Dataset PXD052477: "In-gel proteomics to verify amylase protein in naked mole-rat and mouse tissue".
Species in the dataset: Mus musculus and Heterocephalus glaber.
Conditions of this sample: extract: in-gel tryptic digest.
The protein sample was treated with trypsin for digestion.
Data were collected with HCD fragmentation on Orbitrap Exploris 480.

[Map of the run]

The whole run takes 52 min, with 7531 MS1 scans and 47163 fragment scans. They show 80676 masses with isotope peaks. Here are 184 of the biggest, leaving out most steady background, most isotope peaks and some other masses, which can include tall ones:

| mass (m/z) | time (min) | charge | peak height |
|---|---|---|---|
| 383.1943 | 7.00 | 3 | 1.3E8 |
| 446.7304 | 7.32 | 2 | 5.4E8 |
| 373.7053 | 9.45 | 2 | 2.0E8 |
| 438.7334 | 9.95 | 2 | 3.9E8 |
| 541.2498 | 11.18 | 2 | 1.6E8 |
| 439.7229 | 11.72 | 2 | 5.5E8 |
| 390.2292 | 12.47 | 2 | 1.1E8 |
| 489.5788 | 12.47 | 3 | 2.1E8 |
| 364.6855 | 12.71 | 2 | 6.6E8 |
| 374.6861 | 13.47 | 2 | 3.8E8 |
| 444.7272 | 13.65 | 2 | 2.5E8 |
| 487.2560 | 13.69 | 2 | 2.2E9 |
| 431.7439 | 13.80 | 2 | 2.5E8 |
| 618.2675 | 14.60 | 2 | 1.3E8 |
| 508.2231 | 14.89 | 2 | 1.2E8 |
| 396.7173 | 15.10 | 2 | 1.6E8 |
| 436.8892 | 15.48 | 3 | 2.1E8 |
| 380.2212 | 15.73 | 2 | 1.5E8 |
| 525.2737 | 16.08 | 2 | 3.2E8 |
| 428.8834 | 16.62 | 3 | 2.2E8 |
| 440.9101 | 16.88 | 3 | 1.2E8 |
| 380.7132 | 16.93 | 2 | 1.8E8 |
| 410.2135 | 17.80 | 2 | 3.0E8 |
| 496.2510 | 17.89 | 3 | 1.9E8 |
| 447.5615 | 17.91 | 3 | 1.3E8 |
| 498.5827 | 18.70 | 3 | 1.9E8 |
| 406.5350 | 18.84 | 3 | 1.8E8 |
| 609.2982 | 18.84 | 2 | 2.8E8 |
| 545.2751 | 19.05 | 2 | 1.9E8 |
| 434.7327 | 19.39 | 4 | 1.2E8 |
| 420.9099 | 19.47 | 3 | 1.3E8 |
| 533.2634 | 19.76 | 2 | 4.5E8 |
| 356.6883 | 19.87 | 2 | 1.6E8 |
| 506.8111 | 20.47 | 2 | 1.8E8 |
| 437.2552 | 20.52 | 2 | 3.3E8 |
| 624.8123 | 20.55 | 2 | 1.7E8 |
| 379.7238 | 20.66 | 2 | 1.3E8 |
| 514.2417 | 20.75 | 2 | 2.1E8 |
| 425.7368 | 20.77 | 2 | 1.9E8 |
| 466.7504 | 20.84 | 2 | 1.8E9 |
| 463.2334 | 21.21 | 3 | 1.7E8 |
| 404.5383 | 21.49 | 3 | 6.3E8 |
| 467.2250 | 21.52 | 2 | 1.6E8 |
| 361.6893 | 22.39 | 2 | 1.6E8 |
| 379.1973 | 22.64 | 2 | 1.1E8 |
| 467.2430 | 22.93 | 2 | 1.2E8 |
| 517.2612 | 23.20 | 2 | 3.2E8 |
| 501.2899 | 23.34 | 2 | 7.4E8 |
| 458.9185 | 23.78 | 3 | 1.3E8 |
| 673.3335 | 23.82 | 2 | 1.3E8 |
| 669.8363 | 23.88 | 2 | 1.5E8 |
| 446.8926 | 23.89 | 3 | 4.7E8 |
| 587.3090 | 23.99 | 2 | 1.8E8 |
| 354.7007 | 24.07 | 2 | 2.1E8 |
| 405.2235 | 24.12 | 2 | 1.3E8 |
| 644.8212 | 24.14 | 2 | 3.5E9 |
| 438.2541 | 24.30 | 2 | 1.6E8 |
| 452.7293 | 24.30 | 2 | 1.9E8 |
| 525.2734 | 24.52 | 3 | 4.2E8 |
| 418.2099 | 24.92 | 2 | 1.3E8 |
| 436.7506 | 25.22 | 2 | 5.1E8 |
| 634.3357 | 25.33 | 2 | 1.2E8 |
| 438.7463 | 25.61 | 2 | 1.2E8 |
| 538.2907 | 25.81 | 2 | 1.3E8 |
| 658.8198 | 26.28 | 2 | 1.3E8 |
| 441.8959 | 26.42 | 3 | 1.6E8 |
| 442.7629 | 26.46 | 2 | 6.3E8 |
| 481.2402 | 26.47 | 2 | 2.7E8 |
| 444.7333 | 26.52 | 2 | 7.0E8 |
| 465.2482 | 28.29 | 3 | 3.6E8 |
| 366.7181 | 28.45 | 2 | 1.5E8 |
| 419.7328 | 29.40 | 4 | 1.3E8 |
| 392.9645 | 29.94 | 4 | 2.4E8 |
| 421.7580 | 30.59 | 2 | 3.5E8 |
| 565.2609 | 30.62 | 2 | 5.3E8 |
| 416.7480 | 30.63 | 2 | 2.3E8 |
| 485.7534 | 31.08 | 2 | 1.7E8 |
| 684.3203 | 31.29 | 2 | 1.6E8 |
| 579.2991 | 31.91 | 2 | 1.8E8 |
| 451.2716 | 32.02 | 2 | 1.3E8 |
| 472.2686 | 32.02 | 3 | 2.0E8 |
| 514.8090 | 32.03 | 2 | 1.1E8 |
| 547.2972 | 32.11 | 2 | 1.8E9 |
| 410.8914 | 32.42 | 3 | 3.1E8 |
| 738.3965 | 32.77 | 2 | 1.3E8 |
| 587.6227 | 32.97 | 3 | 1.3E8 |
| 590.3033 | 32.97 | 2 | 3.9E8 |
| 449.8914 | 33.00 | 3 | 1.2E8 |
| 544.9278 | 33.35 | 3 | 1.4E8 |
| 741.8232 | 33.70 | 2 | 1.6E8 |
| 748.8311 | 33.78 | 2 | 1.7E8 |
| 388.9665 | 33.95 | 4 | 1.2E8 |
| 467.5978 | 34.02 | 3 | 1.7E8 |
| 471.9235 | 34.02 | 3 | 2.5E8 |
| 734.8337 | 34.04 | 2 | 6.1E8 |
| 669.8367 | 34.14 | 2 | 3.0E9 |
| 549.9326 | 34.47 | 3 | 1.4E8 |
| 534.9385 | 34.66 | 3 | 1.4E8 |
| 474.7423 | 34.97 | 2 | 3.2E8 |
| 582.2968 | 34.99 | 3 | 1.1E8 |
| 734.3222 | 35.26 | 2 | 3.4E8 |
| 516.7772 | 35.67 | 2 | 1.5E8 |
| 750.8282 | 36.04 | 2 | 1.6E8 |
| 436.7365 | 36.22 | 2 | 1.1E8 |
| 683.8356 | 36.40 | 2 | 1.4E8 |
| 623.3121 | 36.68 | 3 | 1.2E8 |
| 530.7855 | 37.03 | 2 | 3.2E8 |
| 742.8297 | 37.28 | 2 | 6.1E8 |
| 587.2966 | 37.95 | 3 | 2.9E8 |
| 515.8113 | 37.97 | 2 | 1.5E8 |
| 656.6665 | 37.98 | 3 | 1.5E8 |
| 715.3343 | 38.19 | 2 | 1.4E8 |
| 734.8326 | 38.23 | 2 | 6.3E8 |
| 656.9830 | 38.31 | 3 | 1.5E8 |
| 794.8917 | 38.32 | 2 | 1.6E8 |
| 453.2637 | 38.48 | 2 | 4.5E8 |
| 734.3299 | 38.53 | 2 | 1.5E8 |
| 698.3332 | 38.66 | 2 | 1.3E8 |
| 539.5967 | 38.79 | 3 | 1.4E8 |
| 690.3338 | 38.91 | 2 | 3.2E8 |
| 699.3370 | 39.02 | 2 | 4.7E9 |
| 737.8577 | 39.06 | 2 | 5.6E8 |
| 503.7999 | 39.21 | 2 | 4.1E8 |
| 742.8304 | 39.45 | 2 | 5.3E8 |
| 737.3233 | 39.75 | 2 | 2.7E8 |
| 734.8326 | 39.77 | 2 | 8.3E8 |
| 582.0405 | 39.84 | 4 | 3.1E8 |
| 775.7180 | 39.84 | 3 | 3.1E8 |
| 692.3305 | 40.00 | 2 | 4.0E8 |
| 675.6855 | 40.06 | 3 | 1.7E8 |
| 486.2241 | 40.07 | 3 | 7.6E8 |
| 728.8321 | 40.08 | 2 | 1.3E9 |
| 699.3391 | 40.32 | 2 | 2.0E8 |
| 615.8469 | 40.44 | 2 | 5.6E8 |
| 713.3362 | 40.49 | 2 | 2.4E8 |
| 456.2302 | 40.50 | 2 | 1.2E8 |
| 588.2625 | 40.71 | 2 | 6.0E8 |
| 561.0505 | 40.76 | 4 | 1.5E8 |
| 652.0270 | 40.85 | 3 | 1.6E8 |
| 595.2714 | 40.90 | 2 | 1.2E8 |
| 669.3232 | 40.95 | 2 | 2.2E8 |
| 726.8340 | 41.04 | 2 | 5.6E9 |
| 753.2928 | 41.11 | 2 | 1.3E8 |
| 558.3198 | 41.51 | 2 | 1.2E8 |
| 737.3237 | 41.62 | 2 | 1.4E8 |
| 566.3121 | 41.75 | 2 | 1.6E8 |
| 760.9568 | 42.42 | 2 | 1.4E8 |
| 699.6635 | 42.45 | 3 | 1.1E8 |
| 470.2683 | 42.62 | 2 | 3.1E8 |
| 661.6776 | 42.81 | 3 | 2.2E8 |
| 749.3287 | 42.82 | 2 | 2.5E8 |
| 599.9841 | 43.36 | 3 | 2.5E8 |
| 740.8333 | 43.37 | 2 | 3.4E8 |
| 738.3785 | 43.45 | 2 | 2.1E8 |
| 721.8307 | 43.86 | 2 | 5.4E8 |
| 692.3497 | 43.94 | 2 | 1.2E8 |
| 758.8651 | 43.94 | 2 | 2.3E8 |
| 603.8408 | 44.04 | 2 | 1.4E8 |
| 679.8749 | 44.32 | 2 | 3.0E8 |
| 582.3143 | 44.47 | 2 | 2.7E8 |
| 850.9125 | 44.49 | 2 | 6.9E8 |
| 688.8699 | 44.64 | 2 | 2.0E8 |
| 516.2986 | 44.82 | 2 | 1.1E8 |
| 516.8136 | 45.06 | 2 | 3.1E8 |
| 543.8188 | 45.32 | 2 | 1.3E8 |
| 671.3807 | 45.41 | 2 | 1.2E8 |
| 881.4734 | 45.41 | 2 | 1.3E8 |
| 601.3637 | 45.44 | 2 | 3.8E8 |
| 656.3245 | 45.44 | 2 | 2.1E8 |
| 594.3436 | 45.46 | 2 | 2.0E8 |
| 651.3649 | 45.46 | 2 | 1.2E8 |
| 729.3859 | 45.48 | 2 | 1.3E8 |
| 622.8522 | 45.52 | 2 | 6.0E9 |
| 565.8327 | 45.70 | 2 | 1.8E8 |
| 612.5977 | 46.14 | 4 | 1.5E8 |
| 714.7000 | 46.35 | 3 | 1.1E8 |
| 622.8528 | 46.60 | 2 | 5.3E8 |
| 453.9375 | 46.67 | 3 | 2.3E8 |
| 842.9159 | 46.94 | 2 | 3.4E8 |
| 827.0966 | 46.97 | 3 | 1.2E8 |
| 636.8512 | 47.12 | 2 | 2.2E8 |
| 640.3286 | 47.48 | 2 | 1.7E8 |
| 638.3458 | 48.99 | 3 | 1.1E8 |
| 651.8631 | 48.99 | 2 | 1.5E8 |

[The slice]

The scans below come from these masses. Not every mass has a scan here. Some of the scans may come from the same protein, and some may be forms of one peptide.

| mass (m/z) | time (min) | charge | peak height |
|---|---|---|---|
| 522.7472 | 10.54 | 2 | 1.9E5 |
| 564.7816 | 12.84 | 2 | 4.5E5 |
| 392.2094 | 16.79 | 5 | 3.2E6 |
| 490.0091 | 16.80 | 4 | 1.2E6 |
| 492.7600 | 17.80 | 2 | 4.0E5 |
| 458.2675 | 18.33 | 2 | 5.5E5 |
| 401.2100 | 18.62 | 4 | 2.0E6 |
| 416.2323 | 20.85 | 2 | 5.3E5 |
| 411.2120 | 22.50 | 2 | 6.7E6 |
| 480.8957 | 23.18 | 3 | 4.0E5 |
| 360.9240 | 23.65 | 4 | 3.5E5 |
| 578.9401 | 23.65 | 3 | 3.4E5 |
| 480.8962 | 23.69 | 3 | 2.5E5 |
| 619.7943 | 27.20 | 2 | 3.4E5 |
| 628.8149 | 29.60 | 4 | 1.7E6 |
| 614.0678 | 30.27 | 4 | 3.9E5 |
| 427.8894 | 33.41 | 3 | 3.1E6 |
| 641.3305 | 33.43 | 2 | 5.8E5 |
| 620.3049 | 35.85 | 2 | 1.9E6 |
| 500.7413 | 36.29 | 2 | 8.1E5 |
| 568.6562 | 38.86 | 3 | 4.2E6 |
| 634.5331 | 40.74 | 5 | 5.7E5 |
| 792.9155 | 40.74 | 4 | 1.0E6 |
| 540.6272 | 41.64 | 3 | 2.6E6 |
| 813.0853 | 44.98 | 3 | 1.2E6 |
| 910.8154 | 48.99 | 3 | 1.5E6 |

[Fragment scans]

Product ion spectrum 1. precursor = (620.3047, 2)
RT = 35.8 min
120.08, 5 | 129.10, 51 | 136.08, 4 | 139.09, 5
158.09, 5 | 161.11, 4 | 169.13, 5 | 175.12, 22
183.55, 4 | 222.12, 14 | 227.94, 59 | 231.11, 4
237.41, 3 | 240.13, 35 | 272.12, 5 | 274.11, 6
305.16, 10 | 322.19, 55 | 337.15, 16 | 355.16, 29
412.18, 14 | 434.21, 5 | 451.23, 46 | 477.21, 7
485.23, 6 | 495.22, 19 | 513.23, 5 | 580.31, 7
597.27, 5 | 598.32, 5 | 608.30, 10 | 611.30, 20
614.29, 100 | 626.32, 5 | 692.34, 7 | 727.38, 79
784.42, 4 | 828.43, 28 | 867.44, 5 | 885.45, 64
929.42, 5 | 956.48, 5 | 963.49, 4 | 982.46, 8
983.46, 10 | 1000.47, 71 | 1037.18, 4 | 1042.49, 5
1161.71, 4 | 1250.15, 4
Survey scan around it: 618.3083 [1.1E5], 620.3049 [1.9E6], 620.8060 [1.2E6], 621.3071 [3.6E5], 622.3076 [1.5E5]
Top hit: (pyro)-QKDGTLYEFR (confidence 0.99)
Peak labels:
m/z 175.12: y1+
m/z 322.19: y2+
m/z 451.23: y3+
m/z 614.29: y4+
m/z 727.38: y5+
m/z 828.43: y6+
m/z 885.45: y7+
m/z 1000.47: y8+
m/z 240.13: b2+
m/z 355.16: b3+
m/z 412.18: b4+
m/z 513.23: b5+
m/z 626.32: b6+
m/z 158.09: y1-NH3+
m/z 305.16: y2-NH3+
m/z 597.27: y4-NH3+
m/z 867.44: y7-H2O+
m/z 982.46: y8-H2O+
m/z 222.12: b2-H2O+
m/z 337.15: b3-H2O+
m/z 495.22: b5-H2O+
m/z 608.30: b6-H2O+
m/z 485.23: a5+
m/z 611.30: prec-H2O++
m/z 274.11: int DGT
m/z 120.08: imm F
m/z 136.08: imm Y
m/z 983.46: y8-H2O+ 13C

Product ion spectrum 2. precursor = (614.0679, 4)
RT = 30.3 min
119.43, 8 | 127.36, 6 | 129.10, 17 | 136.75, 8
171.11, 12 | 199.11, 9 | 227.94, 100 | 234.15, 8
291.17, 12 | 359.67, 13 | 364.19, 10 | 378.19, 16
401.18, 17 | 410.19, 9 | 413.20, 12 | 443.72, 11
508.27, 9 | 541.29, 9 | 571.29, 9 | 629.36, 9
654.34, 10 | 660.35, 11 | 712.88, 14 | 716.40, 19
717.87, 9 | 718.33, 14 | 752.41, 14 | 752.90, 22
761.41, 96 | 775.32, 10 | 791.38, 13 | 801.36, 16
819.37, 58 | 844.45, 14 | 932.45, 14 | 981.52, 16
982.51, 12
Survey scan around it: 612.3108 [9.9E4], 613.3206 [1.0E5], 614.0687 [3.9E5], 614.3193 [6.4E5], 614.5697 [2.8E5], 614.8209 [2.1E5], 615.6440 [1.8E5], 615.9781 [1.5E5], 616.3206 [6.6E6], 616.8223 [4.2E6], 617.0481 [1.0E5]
Top hit: DLRGEM(ox)TLPTVDKHQSPLQGSK (confidence 0.90)
Peak labels:
m/z 291.17: y3+
m/z 629.36: y6+
m/z 716.40: y7+
m/z 844.45: y8+
m/z 981.52: y9+
m/z 712.88: y13++
m/z 761.41: y14++
m/z 571.29: b5+
m/z 359.67: b6++
m/z 819.37: b7+
m/z 410.19: b7++
m/z 932.45: b8+
m/z 129.10: y1-H2O+
m/z 752.41: y14-H2O++
m/z 752.90: y14-NH3++
m/z 801.36: b7-H2O+
m/z 401.18: b7-H2O++
m/z 791.38: a7+
m/z 171.11: int PT-CO
m/z 199.11: int PT
m/z 413.20: int PTVD

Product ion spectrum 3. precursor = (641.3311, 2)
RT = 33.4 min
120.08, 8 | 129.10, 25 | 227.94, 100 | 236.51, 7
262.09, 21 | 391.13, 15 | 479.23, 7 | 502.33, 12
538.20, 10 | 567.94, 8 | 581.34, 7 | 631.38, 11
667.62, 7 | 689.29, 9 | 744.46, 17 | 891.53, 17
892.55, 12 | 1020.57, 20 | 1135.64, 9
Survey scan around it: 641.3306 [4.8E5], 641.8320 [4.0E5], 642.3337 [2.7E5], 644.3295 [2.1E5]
Top hit: M(ox)NEFLENLKK (confidence 0.99)
Peak labels:
m/z 502.33: y4+
m/z 631.38: y5+
m/z 744.46: y6+
m/z 891.53: y7+
m/z 1020.57: y8+
m/z 262.09: b2+
m/z 391.13: b3+
m/z 538.20: b4+
m/z 129.10: y1-H2O+
m/z 120.08: imm F

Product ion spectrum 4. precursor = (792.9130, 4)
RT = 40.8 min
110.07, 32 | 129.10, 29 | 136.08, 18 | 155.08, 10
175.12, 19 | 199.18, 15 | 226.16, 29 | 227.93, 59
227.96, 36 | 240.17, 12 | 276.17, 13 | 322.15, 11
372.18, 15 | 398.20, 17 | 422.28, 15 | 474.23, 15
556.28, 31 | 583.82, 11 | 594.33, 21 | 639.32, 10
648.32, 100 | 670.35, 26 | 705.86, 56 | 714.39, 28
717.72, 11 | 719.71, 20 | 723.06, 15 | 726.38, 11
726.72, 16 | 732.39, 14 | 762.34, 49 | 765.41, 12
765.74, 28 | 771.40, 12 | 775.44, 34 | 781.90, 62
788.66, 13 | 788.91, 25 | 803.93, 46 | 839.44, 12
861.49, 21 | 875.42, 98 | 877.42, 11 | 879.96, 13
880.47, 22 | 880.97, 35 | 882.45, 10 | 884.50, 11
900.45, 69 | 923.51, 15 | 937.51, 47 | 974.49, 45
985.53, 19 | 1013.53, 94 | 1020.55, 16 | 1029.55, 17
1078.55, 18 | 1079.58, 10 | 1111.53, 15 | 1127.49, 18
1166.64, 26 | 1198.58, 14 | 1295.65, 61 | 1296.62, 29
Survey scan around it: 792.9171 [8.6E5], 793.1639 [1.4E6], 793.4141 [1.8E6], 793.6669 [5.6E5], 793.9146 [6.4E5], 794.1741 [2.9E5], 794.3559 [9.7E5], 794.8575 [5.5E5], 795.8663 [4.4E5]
Top hit: AREEAITELPKGDPVPGIPSHVLNSSPSDR (confidence 0.99)
Peak labels:
m/z 175.12: y1+
m/z 474.23: y4+
m/z 762.34: y7+
m/z 875.42: y8+
m/z 974.49: y9+
m/z 1111.53: y10+
m/z 556.28: y10++
m/z 1198.58: y11+
m/z 1295.65: y12+
m/z 648.32: y12++
m/z 781.90: y15++
m/z 879.96: y17++
m/z 1078.55: y21++
m/z 670.35: b6+
m/z 771.40: b7+
m/z 900.45: b8+
m/z 1013.53: b9+
m/z 705.86: b13++
m/z 803.93: b15++
m/z 880.97: b17++
m/z 937.51: b18++
m/z 1029.55: b20++
m/z 732.39: b21+++
m/z 765.41: b22+++
m/z 639.32: y12-H2O++
m/z 1020.55: b20-H2O++
m/z 985.53: a9+
m/z 788.66: prec-NH3++++
m/z 155.08: int PG
m/z 226.16: int PK
m/z 322.15: int PSH
m/z 398.20: int PKGD
m/z 594.33: int PKGDPV
m/z 110.07: imm H
m/z 765.74: b22+++ 13C
m/z 788.91: prec-NH3++++ 13C
m/z 880.47: y17++ 13C

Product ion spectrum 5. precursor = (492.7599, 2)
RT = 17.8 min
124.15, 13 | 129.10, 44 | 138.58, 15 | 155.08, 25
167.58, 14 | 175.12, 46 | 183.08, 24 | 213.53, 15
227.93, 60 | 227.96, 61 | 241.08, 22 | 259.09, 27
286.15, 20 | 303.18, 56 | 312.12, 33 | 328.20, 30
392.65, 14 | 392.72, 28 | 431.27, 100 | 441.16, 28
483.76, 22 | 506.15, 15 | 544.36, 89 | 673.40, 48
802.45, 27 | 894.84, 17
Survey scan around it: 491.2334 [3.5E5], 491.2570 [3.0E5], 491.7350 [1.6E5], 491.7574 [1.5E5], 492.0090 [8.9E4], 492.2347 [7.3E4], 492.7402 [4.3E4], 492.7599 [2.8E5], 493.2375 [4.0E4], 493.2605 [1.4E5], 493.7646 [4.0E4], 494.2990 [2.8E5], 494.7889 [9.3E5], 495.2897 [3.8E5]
Top hit: (pyro)-QAEELKQR (confidence 0.99)
Peak labels:
m/z 175.12: y1+
m/z 303.18: y2+
m/z 431.27: y3+
m/z 544.36: y4+
m/z 673.40: y5+
m/z 802.45: y6+
m/z 183.08: b2+
m/z 312.12: b3+
m/z 441.16: b4+
m/z 286.15: y2-NH3+
m/z 328.20: y5-H2O++
m/z 392.72: y6-H2O++
m/z 155.08: a2+
m/z 483.76: prec-H2O++
m/z 241.08: int EE-H2O
m/z 259.09: int EE

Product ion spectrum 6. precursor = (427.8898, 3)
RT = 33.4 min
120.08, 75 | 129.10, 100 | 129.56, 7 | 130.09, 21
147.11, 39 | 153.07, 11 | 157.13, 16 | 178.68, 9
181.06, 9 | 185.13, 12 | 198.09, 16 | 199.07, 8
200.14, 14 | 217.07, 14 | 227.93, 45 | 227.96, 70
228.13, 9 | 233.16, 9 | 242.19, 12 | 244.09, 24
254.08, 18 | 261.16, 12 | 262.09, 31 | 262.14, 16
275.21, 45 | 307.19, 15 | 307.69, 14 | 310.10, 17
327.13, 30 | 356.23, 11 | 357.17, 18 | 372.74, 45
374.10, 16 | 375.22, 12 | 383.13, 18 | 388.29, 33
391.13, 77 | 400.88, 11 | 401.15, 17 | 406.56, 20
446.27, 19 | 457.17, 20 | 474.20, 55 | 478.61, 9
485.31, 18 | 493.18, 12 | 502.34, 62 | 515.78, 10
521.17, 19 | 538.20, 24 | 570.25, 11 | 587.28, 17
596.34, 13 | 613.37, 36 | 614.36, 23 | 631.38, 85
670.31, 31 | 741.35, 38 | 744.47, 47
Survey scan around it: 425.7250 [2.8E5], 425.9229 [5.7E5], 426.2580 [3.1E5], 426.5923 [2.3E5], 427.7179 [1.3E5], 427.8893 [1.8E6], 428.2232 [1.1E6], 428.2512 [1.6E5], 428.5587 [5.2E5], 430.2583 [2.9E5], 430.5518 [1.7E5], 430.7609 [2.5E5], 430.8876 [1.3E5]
Same neutral mass as scan 3, in a different charge state and at about the same time. Shared peaks include that scan's b2+, b3+, b4+, y4+, y5+ and y6+.
Top hit: M(ox)NEFLENLKK (confidence 0.99)
Peak labels:
m/z 147.11: y1+
m/z 275.21: y2+
m/z 388.29: y3+
m/z 502.34: y4+
m/z 631.38: y5+
m/z 744.47: y6+
m/z 372.74: y6++
m/z 446.27: y7++
m/z 262.09: b2+
m/z 391.13: b3+
m/z 538.20: b4+
m/z 129.10: y1-H2O+
m/z 130.09: y1-NH3+
m/z 485.31: y4-NH3+
m/z 613.37: y5-H2O+
m/z 614.36: y5-NH3+
m/z 307.19: y5-H2O++
m/z 198.09: b2-CH4SO+
m/z 327.13: b3-CH4SO+
m/z 374.10: b3-NH3+
m/z 474.20: b4-CH4SO+
m/z 521.17: b4-NH3+
m/z 587.28: b5-CH4SO+
m/z 406.56: prec-CH4SO+++
m/z 200.14: int NL-CO
m/z 228.13: int NL
m/z 233.16: int FL-CO
m/z 242.19: int LK
m/z 244.09: int NE
m/z 261.16: int FL
m/z 356.23: int NLK
m/z 120.08: imm F

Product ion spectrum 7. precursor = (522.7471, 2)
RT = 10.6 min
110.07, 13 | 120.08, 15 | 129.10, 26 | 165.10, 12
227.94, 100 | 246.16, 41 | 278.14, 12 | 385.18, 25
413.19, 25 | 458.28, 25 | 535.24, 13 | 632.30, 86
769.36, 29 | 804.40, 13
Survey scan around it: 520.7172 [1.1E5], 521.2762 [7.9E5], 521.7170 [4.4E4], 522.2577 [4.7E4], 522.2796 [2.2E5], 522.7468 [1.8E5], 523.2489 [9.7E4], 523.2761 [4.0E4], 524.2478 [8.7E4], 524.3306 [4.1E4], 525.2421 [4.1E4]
Top hit: FQHPSSDAR (confidence 0.99)
Peak labels:
m/z 246.16: y2+
m/z 535.24: y5+
m/z 632.30: y6+
m/z 769.36: y7+
m/z 385.18: y7++
m/z 413.19: b3+
m/z 110.07: imm H
m/z 120.08: imm F

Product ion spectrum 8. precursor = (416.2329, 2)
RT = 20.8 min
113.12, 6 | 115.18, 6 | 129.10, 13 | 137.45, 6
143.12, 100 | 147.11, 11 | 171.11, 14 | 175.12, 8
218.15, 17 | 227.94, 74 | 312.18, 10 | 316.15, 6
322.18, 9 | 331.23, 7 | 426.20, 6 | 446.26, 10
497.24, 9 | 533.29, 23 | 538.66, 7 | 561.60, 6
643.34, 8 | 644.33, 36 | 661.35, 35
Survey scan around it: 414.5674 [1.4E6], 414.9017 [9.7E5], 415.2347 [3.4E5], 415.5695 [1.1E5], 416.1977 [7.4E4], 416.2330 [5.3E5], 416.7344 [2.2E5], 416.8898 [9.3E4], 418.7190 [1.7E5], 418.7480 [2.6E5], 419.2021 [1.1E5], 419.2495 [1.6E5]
Top hit: GIQSDLAK (confidence 0.99)
Peak labels:
m/z 147.11: y1+
m/z 218.15: y2+
m/z 331.23: y3+
m/z 446.26: y4+
m/z 533.29: y5+
m/z 661.35: y6+
m/z 171.11: b2+
m/z 129.10: y1-H2O+
m/z 643.34: y6-H2O+
m/z 644.33: y6-NH3+
m/z 322.18: y6-H2O++
m/z 143.12: a2+
m/z 316.15: int SDL

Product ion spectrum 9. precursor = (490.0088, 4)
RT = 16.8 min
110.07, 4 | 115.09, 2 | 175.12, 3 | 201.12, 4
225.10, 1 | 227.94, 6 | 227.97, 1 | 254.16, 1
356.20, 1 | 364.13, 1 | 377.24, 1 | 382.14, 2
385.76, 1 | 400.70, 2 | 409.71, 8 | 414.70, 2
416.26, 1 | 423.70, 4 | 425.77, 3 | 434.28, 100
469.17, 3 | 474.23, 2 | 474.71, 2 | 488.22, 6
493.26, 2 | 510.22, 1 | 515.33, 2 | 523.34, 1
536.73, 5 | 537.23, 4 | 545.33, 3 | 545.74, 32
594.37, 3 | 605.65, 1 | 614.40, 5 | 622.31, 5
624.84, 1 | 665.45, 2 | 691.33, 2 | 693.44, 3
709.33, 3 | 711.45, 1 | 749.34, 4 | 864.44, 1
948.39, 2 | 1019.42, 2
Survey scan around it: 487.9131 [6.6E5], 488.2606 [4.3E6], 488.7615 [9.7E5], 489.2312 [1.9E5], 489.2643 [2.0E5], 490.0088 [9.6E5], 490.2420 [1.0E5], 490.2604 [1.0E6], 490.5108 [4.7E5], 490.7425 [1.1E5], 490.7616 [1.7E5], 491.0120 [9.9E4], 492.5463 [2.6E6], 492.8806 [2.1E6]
Top hit: AAGRHESHEDPRVVAAVR (confidence 0.99)
Peak labels:
m/z 175.12: y1+
m/z 416.26: y4+
m/z 515.33: y5+
m/z 614.40: y6+
m/z 385.76: y7++
m/z 434.28: y8++
m/z 624.84: y11++
m/z 605.65: y16+++
m/z 356.20: b4+
m/z 493.26: b5+
m/z 622.31: b6+
m/z 709.33: b7+
m/z 423.70: b8++
m/z 488.22: b9++
m/z 545.74: b10++
m/z 377.24: y7-NH3++
m/z 425.77: y8-NH3++
m/z 691.33: b7-H2O+
m/z 414.70: b8-H2O++
m/z 536.73: b10-H2O++
m/z 537.23: b10-NH3++
m/z 115.09: a2+
m/z 225.10: int SH
m/z 254.16: int PR
m/z 364.13: int HED-H2O
m/z 382.14: int HED
m/z 469.17: int SHED
m/z 523.34: int PRVVA
m/z 594.37: int PRVVAA
m/z 110.07: imm H

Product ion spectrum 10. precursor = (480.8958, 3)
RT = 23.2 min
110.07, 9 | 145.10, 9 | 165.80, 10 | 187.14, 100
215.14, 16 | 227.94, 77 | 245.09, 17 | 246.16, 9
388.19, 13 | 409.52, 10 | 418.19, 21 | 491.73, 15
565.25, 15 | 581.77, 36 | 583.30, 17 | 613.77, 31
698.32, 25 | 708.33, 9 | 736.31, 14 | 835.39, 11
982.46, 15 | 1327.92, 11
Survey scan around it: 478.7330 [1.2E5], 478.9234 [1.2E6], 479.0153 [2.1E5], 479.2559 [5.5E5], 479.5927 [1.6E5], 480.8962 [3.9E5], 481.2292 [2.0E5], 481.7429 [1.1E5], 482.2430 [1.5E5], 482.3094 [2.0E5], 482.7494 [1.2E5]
Top hit: TLPM(ox)FHDEAHAR (confidence 0.99)
Peak labels:
m/z 246.16: y2+
m/z 583.30: y5+
m/z 698.32: y6+
m/z 835.39: y7+
m/z 418.19: y7++
m/z 982.46: y8+
m/z 491.73: y8++
m/z 565.25: y9++
m/z 613.77: y10++
m/z 409.52: y10+++
m/z 215.14: b2+
m/z 581.77: y10-CH4SO++
m/z 187.14: a2+
m/z 245.09: int PM(ox)
m/z 110.07: imm H

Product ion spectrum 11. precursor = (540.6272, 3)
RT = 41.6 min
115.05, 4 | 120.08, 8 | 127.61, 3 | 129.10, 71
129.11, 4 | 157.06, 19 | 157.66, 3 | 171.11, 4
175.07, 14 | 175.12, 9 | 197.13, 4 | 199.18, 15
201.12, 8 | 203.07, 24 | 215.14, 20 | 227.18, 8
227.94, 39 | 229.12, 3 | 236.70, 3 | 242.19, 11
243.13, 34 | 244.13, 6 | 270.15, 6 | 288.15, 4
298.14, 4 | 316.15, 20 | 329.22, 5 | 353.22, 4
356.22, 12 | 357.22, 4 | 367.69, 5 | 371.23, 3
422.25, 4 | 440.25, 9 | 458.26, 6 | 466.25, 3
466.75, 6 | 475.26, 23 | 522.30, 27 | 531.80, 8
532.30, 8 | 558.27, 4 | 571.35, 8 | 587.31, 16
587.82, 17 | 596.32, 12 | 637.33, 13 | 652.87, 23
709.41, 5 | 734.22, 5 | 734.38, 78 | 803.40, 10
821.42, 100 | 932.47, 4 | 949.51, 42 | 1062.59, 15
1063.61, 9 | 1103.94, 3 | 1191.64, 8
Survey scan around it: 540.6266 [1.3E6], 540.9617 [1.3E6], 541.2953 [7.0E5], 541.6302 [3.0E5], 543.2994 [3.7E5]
Top hit: SDIIEIKSPDTFVR (confidence 0.99)
Peak labels:
m/z 175.12: y1+
m/z 522.30: y4+
m/z 637.33: y5+
m/z 734.38: y6+
m/z 367.69: y6++
m/z 821.42: y7+
m/z 949.51: y8+
m/z 475.26: y8++
m/z 1062.59: y9+
m/z 531.80: y9++
m/z 1191.64: y10+
m/z 596.32: y10++
m/z 652.87: y11++
m/z 709.41: y12++
m/z 203.07: b2+
m/z 316.15: b3+
m/z 558.27: b5+
m/z 803.40: y7-H2O+
m/z 932.47: y8-NH3+
m/z 466.25: y8-H2O++
m/z 466.75: y8-NH3++
m/z 587.31: y10-H2O++
m/z 298.14: b3-H2O+
m/z 175.07: a2+
m/z 288.15: a3+
m/z 199.18: int II-CO
m/z 201.12: int DI-CO
m/z 215.14: int IE-CO
m/z 227.18: int II
m/z 229.12: int DI
m/z 242.19: int IK
m/z 243.13: int IE
m/z 356.22: int IIE
m/z 458.26: int EIKS
m/z 120.08: imm F
m/z 129.11: imm R
m/z 532.30: y9++ 13C
m/z 587.82: y10-H2O++ 13C

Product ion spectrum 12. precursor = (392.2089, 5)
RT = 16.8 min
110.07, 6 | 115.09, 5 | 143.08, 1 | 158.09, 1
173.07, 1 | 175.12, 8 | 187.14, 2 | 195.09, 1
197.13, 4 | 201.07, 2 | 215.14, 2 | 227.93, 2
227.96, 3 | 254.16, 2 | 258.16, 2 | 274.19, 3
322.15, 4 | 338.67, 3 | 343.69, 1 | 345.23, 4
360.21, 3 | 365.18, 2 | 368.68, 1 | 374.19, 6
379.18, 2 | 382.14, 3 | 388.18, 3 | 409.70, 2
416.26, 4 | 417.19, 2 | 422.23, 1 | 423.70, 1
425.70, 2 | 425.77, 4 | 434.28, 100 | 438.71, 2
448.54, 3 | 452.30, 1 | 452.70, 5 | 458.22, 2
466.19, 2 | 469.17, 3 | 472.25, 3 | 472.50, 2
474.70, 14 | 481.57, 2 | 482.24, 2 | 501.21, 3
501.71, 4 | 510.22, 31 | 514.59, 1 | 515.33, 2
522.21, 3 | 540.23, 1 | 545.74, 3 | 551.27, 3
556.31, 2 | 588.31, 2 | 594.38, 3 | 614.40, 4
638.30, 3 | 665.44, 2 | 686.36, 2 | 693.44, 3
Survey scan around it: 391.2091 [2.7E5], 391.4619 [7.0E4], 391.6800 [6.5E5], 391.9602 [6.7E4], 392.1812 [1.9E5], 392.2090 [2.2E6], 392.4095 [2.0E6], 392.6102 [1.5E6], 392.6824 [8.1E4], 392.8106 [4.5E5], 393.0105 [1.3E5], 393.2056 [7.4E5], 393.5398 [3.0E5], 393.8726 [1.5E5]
Same neutral mass as scan 9, at another charge and at about the same time. Shared peaks include that scan's b8++, b10++, y1+, y4+, y5+, y6+ and y8++.
Top hit: AAGRHESHEDPRVVAAVR (confidence 0.99)
Peak labels:
m/z 175.12: y1+
m/z 274.19: y2+
m/z 345.23: y3+
m/z 416.26: y4+
m/z 515.33: y5+
m/z 614.40: y6+
m/z 434.28: y8++
m/z 556.31: y10++
m/z 143.08: b2+
m/z 423.70: b8++
m/z 545.74: b10++
m/z 448.54: b12+++
m/z 481.57: b13+++
m/z 514.59: b14+++
m/z 158.09: y1-NH3+
m/z 425.77: y8-NH3++
m/z 115.09: a2+
m/z 254.16: int PR
m/z 382.14: int HED
m/z 422.23: int AGRH
m/z 452.30: int PRVV
m/z 469.17: int SHED
m/z 110.07: imm H

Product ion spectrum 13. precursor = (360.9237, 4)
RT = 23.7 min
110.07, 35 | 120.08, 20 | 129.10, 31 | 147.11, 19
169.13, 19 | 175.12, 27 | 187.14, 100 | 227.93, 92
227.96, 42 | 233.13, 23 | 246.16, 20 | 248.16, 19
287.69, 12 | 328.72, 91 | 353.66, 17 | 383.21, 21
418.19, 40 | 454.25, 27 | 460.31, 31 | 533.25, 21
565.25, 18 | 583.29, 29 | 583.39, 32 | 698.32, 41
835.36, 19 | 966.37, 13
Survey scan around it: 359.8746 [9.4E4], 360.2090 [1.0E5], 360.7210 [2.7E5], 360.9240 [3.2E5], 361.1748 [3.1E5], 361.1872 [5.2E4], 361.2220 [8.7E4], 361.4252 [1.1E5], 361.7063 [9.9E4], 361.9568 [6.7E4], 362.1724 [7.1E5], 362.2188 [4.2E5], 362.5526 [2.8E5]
The same neutral mass as scan 10, in a different charge state and at about the same time. Recurring here: that scan's y2+, y6+, y7++ and y9++.
Top hit: TLPM(ox)FHDEAHAR (confidence 0.99)
Peak labels:
m/z 175.12: y1+
m/z 246.16: y2+
m/z 383.21: y3+
m/z 454.25: y4+
m/z 698.32: y6+
m/z 418.19: y7++
m/z 565.25: y9++
m/z 187.14: a2+
m/z 110.07: imm H
m/z 120.08: imm F

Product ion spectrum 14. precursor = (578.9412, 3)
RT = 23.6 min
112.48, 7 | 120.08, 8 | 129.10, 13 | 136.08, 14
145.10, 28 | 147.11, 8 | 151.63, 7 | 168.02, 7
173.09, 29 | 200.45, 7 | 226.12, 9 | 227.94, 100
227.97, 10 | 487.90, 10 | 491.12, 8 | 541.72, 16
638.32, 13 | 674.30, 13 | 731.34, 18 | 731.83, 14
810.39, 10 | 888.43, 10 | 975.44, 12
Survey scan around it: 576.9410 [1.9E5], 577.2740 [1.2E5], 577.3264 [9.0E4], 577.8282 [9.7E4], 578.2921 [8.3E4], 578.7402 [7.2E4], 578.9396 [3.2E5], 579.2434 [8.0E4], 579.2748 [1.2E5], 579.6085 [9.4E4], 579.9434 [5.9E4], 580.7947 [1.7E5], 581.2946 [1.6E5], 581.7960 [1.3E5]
Top hit: TATPQNFSSYESM(ox)KK (confidence 0.90)
Peak labels:
m/z 147.11: y1+
m/z 638.32: y5+
m/z 888.43: y7+
m/z 975.44: y8+
m/z 731.34: y12++
m/z 487.90: y12+++
m/z 173.09: b2+
m/z 129.10: y1-H2O+
m/z 674.30: y11-NH3++
m/z 145.10: a2+
m/z 226.12: int PQ
m/z 120.08: imm F
m/z 136.08: imm Y

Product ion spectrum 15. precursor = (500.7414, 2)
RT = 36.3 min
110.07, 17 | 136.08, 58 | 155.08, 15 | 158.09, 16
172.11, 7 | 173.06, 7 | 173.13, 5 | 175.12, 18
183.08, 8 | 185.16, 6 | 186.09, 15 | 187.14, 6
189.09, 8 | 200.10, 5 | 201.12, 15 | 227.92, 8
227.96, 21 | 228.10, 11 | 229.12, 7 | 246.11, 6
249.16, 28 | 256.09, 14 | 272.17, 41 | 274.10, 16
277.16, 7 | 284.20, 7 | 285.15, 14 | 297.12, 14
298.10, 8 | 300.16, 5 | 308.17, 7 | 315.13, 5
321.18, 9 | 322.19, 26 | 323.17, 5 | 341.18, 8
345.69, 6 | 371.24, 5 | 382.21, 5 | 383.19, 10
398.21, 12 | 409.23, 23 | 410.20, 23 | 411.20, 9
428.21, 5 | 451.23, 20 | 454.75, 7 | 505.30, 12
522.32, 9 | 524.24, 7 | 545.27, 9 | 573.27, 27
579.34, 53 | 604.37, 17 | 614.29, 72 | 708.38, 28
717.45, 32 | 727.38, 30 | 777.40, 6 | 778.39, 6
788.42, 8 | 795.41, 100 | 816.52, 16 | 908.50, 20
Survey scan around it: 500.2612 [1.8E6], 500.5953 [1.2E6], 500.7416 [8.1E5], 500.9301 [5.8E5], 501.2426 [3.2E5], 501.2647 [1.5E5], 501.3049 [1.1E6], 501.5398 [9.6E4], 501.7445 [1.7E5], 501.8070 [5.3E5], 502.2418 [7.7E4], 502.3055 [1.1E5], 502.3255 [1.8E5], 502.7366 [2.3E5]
Against scan 1, this peptide measures about 239.13 Da lighter. Shared peaks include scan 1's y1+, y2+, y3+, y4+ and y5+. Moved by the same mass: that scan's b4+ to 173.06 (b2+ here), b5+ to 274.10 (b3+ here).
Top hit: DGTLYEFR (confidence 0.99)
Peak labels:
m/z 175.12: y1+
m/z 322.19: y2+
m/z 451.23: y3+
m/z 614.29: y4+
m/z 727.38: y5+
m/z 173.06: b2+
m/z 274.10: b3+
m/z 158.09: y1-NH3+
m/z 256.09: b3-H2O+
m/z 246.11: a3+
m/z 136.08: imm Y
Apparently also in the isolation window: QADLYISEGLHPR (3+, m/z 500.26): b2+ 200.10, y2+ 272.17, b3+ 315.13, y3+ 409.23, b4+ 428.21, y4+ 522.32, y5+ 579.34, y6+ 708.38, y7+ 795.41, y8+ 908.50

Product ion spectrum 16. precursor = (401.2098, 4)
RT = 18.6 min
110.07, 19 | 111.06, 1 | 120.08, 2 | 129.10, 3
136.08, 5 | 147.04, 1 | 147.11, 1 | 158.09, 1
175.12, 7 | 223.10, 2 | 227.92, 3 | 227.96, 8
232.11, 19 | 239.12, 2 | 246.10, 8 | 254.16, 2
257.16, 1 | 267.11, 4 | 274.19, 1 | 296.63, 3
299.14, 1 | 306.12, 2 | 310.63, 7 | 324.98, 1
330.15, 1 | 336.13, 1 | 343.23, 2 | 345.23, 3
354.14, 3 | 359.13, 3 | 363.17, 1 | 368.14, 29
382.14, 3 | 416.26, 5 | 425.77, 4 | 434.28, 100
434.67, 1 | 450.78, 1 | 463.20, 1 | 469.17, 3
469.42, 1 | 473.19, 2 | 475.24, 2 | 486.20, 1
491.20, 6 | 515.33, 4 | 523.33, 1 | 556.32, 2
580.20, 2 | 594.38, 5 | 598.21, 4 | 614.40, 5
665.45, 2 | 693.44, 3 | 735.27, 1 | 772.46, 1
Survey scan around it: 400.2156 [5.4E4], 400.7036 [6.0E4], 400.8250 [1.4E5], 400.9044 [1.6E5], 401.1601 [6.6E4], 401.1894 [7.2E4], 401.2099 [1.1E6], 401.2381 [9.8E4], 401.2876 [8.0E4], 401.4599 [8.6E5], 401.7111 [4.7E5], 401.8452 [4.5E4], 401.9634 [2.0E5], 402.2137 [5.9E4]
Relative to scan 9, this peptide measures about 355.20 Da lighter. Recurring here: that scan's y1+, y4+, y5+, y6+ and y8++. Shifted by that mass, divided by the ion's charge: scan 9's b6+ to 267.11 (b2+ here), b7+ to 354.14 (b3+ here), b8++ to 246.10 (b4++ here), b9++ to 310.63 (b5++ here), b10++ to 368.14 (b6++ here).
Top hit: HESHEDPRVVAAVR (confidence 0.99)
Peak labels:
m/z 175.12: y1+
m/z 274.19: y2+
m/z 345.23: y3+
m/z 416.26: y4+
m/z 515.33: y5+
m/z 614.40: y6+
m/z 434.28: y8++
m/z 556.32: y10++
m/z 267.11: b2+
m/z 354.14: b3+
m/z 491.20: b4+
m/z 246.10: b4++
m/z 310.63: b5++
m/z 735.27: b6+
m/z 368.14: b6++
m/z 330.15: b8+++
m/z 363.17: b9+++
m/z 158.09: y1-NH3+
m/z 257.16: y2-NH3+
m/z 425.77: y8-NH3++
m/z 336.13: b3-H2O+
m/z 473.19: b4-H2O+
m/z 359.13: b6-H2O++
m/z 239.12: a2+
m/z 463.20: a4+
m/z 254.16: int PR
m/z 382.14: int HED
m/z 469.17: int SHED
m/z 594.38: int PRVVAA
m/z 110.07: imm H

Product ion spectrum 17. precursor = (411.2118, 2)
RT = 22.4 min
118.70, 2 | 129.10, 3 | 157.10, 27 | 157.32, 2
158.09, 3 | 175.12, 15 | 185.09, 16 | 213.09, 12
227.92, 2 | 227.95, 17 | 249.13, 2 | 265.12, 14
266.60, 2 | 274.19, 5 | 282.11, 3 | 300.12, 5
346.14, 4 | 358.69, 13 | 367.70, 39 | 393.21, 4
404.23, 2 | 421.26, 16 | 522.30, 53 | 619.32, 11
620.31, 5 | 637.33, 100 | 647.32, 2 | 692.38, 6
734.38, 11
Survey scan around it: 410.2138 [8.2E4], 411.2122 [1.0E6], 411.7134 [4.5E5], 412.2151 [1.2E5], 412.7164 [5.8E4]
Relative to scan 11, the neutral mass is about 798.45 Da lighter. The peaks in common include that scan's y1+, y4+, y5+, y6+ and y6++.
Top hit: SPDTFVR (confidence 0.99)
Peak labels:
m/z 175.12: y1+
m/z 274.19: y2+
m/z 421.26: y3+
m/z 522.30: y4+
m/z 637.33: y5+
m/z 734.38: y6+
m/z 367.70: y6++
m/z 185.09: b2+
m/z 300.12: b3+
m/z 158.09: y1-NH3+
m/z 619.32: y5-H2O+
m/z 358.69: y6-H2O++
m/z 282.11: b3-H2O+
m/z 157.10: a2+
m/z 213.09: int PD
m/z 249.13: int TF

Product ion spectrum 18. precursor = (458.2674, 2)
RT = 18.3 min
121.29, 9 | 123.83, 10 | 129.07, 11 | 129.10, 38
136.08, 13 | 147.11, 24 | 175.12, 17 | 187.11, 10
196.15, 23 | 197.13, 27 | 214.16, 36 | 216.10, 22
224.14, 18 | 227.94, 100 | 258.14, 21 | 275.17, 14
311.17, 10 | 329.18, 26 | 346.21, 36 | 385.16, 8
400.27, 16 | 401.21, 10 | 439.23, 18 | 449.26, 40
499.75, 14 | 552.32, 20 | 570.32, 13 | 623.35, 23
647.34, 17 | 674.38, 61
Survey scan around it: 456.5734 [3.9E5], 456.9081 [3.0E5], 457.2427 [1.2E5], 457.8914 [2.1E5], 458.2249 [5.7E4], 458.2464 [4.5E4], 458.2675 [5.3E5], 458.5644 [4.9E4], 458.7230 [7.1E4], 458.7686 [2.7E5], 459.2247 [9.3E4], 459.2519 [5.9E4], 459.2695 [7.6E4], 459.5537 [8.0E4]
Top hit: QISQLAQK (confidence 0.90)
Peak labels:
m/z 147.11: y1+
m/z 275.17: y2+
m/z 346.21: y3+
m/z 674.38: y6+
m/z 329.18: b3+
m/z 570.32: b5+
m/z 129.10: y1-H2O+
m/z 258.14: y2-NH3+
m/z 224.14: b2-H2O+
m/z 311.17: b3-H2O+
m/z 439.23: b4-H2O+
m/z 552.32: b5-H2O+
m/z 623.35: b6-H2O+
m/z 214.16: a2+
m/z 449.26: prec-H2O++
m/z 216.10: int SQ

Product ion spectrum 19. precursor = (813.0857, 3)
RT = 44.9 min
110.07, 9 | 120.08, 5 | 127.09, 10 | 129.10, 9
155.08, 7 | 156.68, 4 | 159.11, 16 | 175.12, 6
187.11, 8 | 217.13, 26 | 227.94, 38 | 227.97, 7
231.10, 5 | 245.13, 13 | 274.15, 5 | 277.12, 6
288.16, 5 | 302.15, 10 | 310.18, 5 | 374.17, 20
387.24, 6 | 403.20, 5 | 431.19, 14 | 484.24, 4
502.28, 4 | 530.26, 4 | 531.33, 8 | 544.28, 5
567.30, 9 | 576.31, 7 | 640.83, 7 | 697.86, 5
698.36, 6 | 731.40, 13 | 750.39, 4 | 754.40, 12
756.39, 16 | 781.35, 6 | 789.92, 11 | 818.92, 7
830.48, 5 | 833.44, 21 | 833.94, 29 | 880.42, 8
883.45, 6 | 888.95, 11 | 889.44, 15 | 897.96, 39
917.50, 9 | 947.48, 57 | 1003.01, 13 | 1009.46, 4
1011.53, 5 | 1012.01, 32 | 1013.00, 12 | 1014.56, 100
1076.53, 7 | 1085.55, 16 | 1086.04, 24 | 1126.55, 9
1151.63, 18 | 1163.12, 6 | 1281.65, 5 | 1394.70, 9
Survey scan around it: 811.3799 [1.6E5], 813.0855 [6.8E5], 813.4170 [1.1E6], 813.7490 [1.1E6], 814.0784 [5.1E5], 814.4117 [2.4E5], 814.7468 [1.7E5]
Top hit: IGPFEVESALNEHPSVAESAVVR (confidence 0.99)
Peak labels:
m/z 175.12: y1+
m/z 531.33: y5+
m/z 731.40: y7+
m/z 830.48: y8+
m/z 917.50: y9+
m/z 1014.56: y10+
m/z 1151.63: y11+
m/z 576.31: y11++
m/z 640.83: y12++
m/z 1394.70: y13+
m/z 697.86: y13++
m/z 754.40: y14++
m/z 789.92: y15++
m/z 833.44: y16++
m/z 897.96: y17++
m/z 947.48: y18++
m/z 1012.01: y19++
m/z 1085.55: y20++
m/z 756.39: y21+++
m/z 544.28: b5+
m/z 889.44: b17++
m/z 567.30: y11-H2O++
m/z 888.95: y17-H2O++
m/z 1003.01: y19-H2O++
m/z 1076.53: y20-H2O++
m/z 880.42: b17-H2O++
m/z 127.09: int GP-CO
m/z 155.08: int GP
m/z 159.11: int SV-CO
m/z 187.11: int SV
m/z 217.13: int PF-CO
m/z 245.13: int PF
m/z 277.12: int FE
m/z 302.15: int GPF
m/z 431.19: int GPFE
m/z 484.24: int PSVAE
m/z 110.07: imm H
m/z 120.08: imm F
m/z 698.36: y13++ 13C
m/z 833.94: y16++ 13C
m/z 1086.04: y20++ 13C

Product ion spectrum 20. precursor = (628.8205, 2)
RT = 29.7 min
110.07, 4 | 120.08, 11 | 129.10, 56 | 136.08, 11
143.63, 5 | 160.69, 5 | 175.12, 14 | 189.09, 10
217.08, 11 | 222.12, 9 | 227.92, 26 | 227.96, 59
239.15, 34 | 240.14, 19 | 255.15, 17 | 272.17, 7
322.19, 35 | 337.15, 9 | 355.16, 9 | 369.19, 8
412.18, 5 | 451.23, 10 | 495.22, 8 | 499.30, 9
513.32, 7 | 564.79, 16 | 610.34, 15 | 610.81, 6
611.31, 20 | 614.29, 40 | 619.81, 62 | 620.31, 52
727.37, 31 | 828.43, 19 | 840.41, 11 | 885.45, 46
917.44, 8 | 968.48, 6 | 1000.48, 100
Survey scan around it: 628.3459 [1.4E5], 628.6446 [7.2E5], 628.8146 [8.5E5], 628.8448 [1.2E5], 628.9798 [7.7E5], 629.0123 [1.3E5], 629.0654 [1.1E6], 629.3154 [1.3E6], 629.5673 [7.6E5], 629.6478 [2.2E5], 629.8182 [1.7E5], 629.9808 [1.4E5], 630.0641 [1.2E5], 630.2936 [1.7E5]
Compared with scan 1, this peptide measures about 17.03 Da heavier. The peaks in common include scan 1's y1+, y2+, y3+, y4+, y5+, y6+, y7+ and y8+.
Top hit: QKDGTLYEFR (confidence 0.99)
Peak labels:
m/z 175.12: y1+
m/z 322.19: y2+
m/z 451.23: y3+
m/z 614.29: y4+
m/z 727.37: y5+
m/z 828.43: y6+
m/z 885.45: y7+
m/z 1000.48: y8+
m/z 564.79: y9++
m/z 239.15: b2-H2O+
m/z 240.14: b2-NH3+
m/z 355.16: b3-NH3+
m/z 412.18: b4-NH3+
m/z 917.44: b8-H2O+
m/z 619.81: prec-H2O++
m/z 620.31: prec-NH3++
m/z 120.08: imm F
m/z 136.08: imm Y

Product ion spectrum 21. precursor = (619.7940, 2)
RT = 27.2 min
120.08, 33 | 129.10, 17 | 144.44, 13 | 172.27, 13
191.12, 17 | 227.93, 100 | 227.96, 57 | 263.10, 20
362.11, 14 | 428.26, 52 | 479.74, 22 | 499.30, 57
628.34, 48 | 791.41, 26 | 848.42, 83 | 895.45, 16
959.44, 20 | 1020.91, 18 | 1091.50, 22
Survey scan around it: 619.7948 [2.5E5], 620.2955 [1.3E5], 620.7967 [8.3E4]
Top hit: FDQGYEAPGVR (confidence 0.99)
Peak labels:
m/z 428.26: y4+
m/z 499.30: y5+
m/z 628.34: y6+
m/z 791.41: y7+
m/z 848.42: y8+
m/z 1091.50: y10+
m/z 263.10: b2+
m/z 479.74: y9-H2O++
m/z 120.08: imm F

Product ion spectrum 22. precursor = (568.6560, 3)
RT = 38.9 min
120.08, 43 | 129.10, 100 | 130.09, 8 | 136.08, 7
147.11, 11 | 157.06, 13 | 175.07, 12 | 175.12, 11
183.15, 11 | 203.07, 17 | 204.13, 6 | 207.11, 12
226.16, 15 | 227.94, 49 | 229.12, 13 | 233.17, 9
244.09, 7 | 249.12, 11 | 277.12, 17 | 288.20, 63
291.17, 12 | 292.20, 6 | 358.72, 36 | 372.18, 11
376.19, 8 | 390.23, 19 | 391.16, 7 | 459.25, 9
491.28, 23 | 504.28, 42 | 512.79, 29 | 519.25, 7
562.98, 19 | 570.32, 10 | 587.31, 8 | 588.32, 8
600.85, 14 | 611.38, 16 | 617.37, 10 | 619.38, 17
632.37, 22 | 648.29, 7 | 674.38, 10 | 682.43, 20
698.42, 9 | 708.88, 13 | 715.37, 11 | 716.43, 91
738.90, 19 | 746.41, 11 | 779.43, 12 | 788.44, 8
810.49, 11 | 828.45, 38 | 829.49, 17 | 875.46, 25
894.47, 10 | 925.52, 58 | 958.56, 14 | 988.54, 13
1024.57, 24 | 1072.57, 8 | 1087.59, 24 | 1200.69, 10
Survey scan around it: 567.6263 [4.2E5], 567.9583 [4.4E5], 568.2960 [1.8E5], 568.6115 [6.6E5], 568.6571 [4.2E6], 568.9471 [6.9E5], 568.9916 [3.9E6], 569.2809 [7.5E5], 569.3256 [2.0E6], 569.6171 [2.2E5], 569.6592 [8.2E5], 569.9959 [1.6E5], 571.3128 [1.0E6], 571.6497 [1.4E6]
Top hit: KVEFIEELPKTVSGK (confidence 0.99)
Peak labels:
m/z 147.11: y1+
m/z 204.13: y2+
m/z 291.17: y3+
m/z 491.28: y5+
m/z 619.38: y6+
m/z 716.43: y7+
m/z 358.72: y7++
m/z 958.56: y9+
m/z 1087.59: y10+
m/z 1200.69: y11+
m/z 600.85: y11++
m/z 674.38: y12++
m/z 738.90: y13++
m/z 788.44: y14++
m/z 504.28: b4+
m/z 617.37: b5+
m/z 746.41: b6+
m/z 875.46: b7+
m/z 988.54: b8+
m/z 779.43: b14++
m/z 129.10: y1-H2O+
m/z 130.09: y1-NH3+
m/z 698.42: y7-H2O+
m/z 562.98: prec-NH3+++
m/z 226.16: int PK
m/z 229.12: int VE
m/z 249.12: int EF-CO
m/z 277.12: int EF
m/z 372.18: int IEE
m/z 376.19: int VEF
m/z 519.25: int EFIE
m/z 120.08: imm F

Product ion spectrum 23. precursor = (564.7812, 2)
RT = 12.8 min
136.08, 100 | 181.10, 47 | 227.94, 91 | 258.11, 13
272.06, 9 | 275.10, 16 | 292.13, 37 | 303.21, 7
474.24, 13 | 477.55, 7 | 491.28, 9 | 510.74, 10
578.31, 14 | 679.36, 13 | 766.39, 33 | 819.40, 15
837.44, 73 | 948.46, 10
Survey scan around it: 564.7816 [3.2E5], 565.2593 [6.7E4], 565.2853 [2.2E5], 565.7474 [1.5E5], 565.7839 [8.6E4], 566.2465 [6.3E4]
Top hit: YQASTSSTVGK (confidence 0.99)
Peak labels:
m/z 303.21: y3+
m/z 491.28: y5+
m/z 578.31: y6+
m/z 679.36: y7+
m/z 766.39: y8+
m/z 837.44: y9+
m/z 292.13: b2+
m/z 948.46: y10-NH3+
m/z 474.24: y10-H2O++
m/z 275.10: b2-NH3+
m/z 136.08: imm Y

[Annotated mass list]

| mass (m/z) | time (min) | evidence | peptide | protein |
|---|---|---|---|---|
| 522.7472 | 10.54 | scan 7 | FQHPSSDAR | Cavin2 |
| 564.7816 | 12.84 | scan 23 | YQASTSSTVGK | Cavin2 |
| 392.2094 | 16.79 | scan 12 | AAGRHESHEDPRVVAAVR | NIPSNAP3A |
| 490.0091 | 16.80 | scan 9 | AAGRHESHEDPRVVAAVR | NIPSNAP3A |
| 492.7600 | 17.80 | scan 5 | (pyro)-QAEELKQR | Efhd2 |
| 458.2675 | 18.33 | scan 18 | QISQLAQK | CRADD |
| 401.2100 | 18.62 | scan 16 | HESHEDPRVVAAVR | NIPSNAP3A |
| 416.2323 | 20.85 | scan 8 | GIQSDLAK | Cavin2 |
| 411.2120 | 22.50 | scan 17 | SPDTFVR | Etfa |
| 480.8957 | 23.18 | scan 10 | TLPM(ox)FHDEAHAR | Aspg |
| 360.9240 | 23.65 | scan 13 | TLPM(ox)FHDEAHAR | Aspg |
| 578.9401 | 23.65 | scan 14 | TATPQNFSSYESM(ox)KK | Acsm3 |
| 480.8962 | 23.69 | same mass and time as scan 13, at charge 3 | TLPM(ox)FHDEAHAR | Aspg |
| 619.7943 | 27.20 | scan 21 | FDQGYEAPGVR | Bcas2 |
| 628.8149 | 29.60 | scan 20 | QKDGTLYEFR | NIPSNAP3A |
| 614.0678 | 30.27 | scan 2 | DLRGEM(ox)TLPTVDKHQSPLQGSK | Aspg |
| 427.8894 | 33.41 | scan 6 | M(ox)NEFLENLKK | NIPSNAP3A |
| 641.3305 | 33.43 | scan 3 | M(ox)NEFLENLKK | NIPSNAP3A |
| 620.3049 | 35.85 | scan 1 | (pyro)-QKDGTLYEFR | NIPSNAP3A |
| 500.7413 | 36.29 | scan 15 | DGTLYEFR | NIPSNAP3A |
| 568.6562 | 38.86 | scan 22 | KVEFIEELPKTVSGK | Acsm3 |
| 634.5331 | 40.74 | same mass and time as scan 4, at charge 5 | AREEAITELPKGDPVPGIPSHVLNSSPSDR | CRADD |
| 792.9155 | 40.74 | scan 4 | AREEAITELPKGDPVPGIPSHVLNSSPSDR | CRADD |
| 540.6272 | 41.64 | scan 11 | SDIIEIKSPDTFVR | Etfa |
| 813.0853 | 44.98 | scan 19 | IGPFEVESALNEHPSVAESAVVR | Acsm3 |
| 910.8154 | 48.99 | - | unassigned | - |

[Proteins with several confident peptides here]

- Scans 1, 3, 6, 9, 12, 15, 16 and 20: 5 peptides of Protein NipSnap homolog 3A (NIPSNAP3A, A0A0P6JDC6, Heterocephalus glaber). These scans cover residues 182-191, 200-209 and 358-375 of its 398 residues.
- Scans 2, 10 and 13: 2 peptides of 60 kDa lysophospholipase (Aspg, A0AAX6NTW9, Heterocephalus glaber). These scans cover residues 41-52 and 372-393 of its 584 residues.
- Scans 4 and 18: 2 peptides of Death domain-containing protein CRADD (CRADD, A0A0P6JGB9, Heterocephalus glaber). These scans cover residues 89-126 of its 199 residues.
- Scans 7, 8 and 23: 3 peptides of Serum deprivation-response protein (Cavin2, A0AAX6Q894, Heterocephalus glaber). These scans cover residues 11-19, 92-99 and 103-113 of its 386 residues.
- Scans 11 and 17: 2 peptides of Electron transfer flavoprotein subunit alpha, mitochondrial (Etfa, Q99LC5, Mus musculus). These scans cover residues 133-146 of its 333 residues.
- Scans 14, 19 and 22: 3 peptides of medium-chain acyl-CoA ligase (Acsm3, A0AAX6R4V1, Heterocephalus glaber). These scans cover residues 33-47, 497-519 and 567-581 of its 595 residues.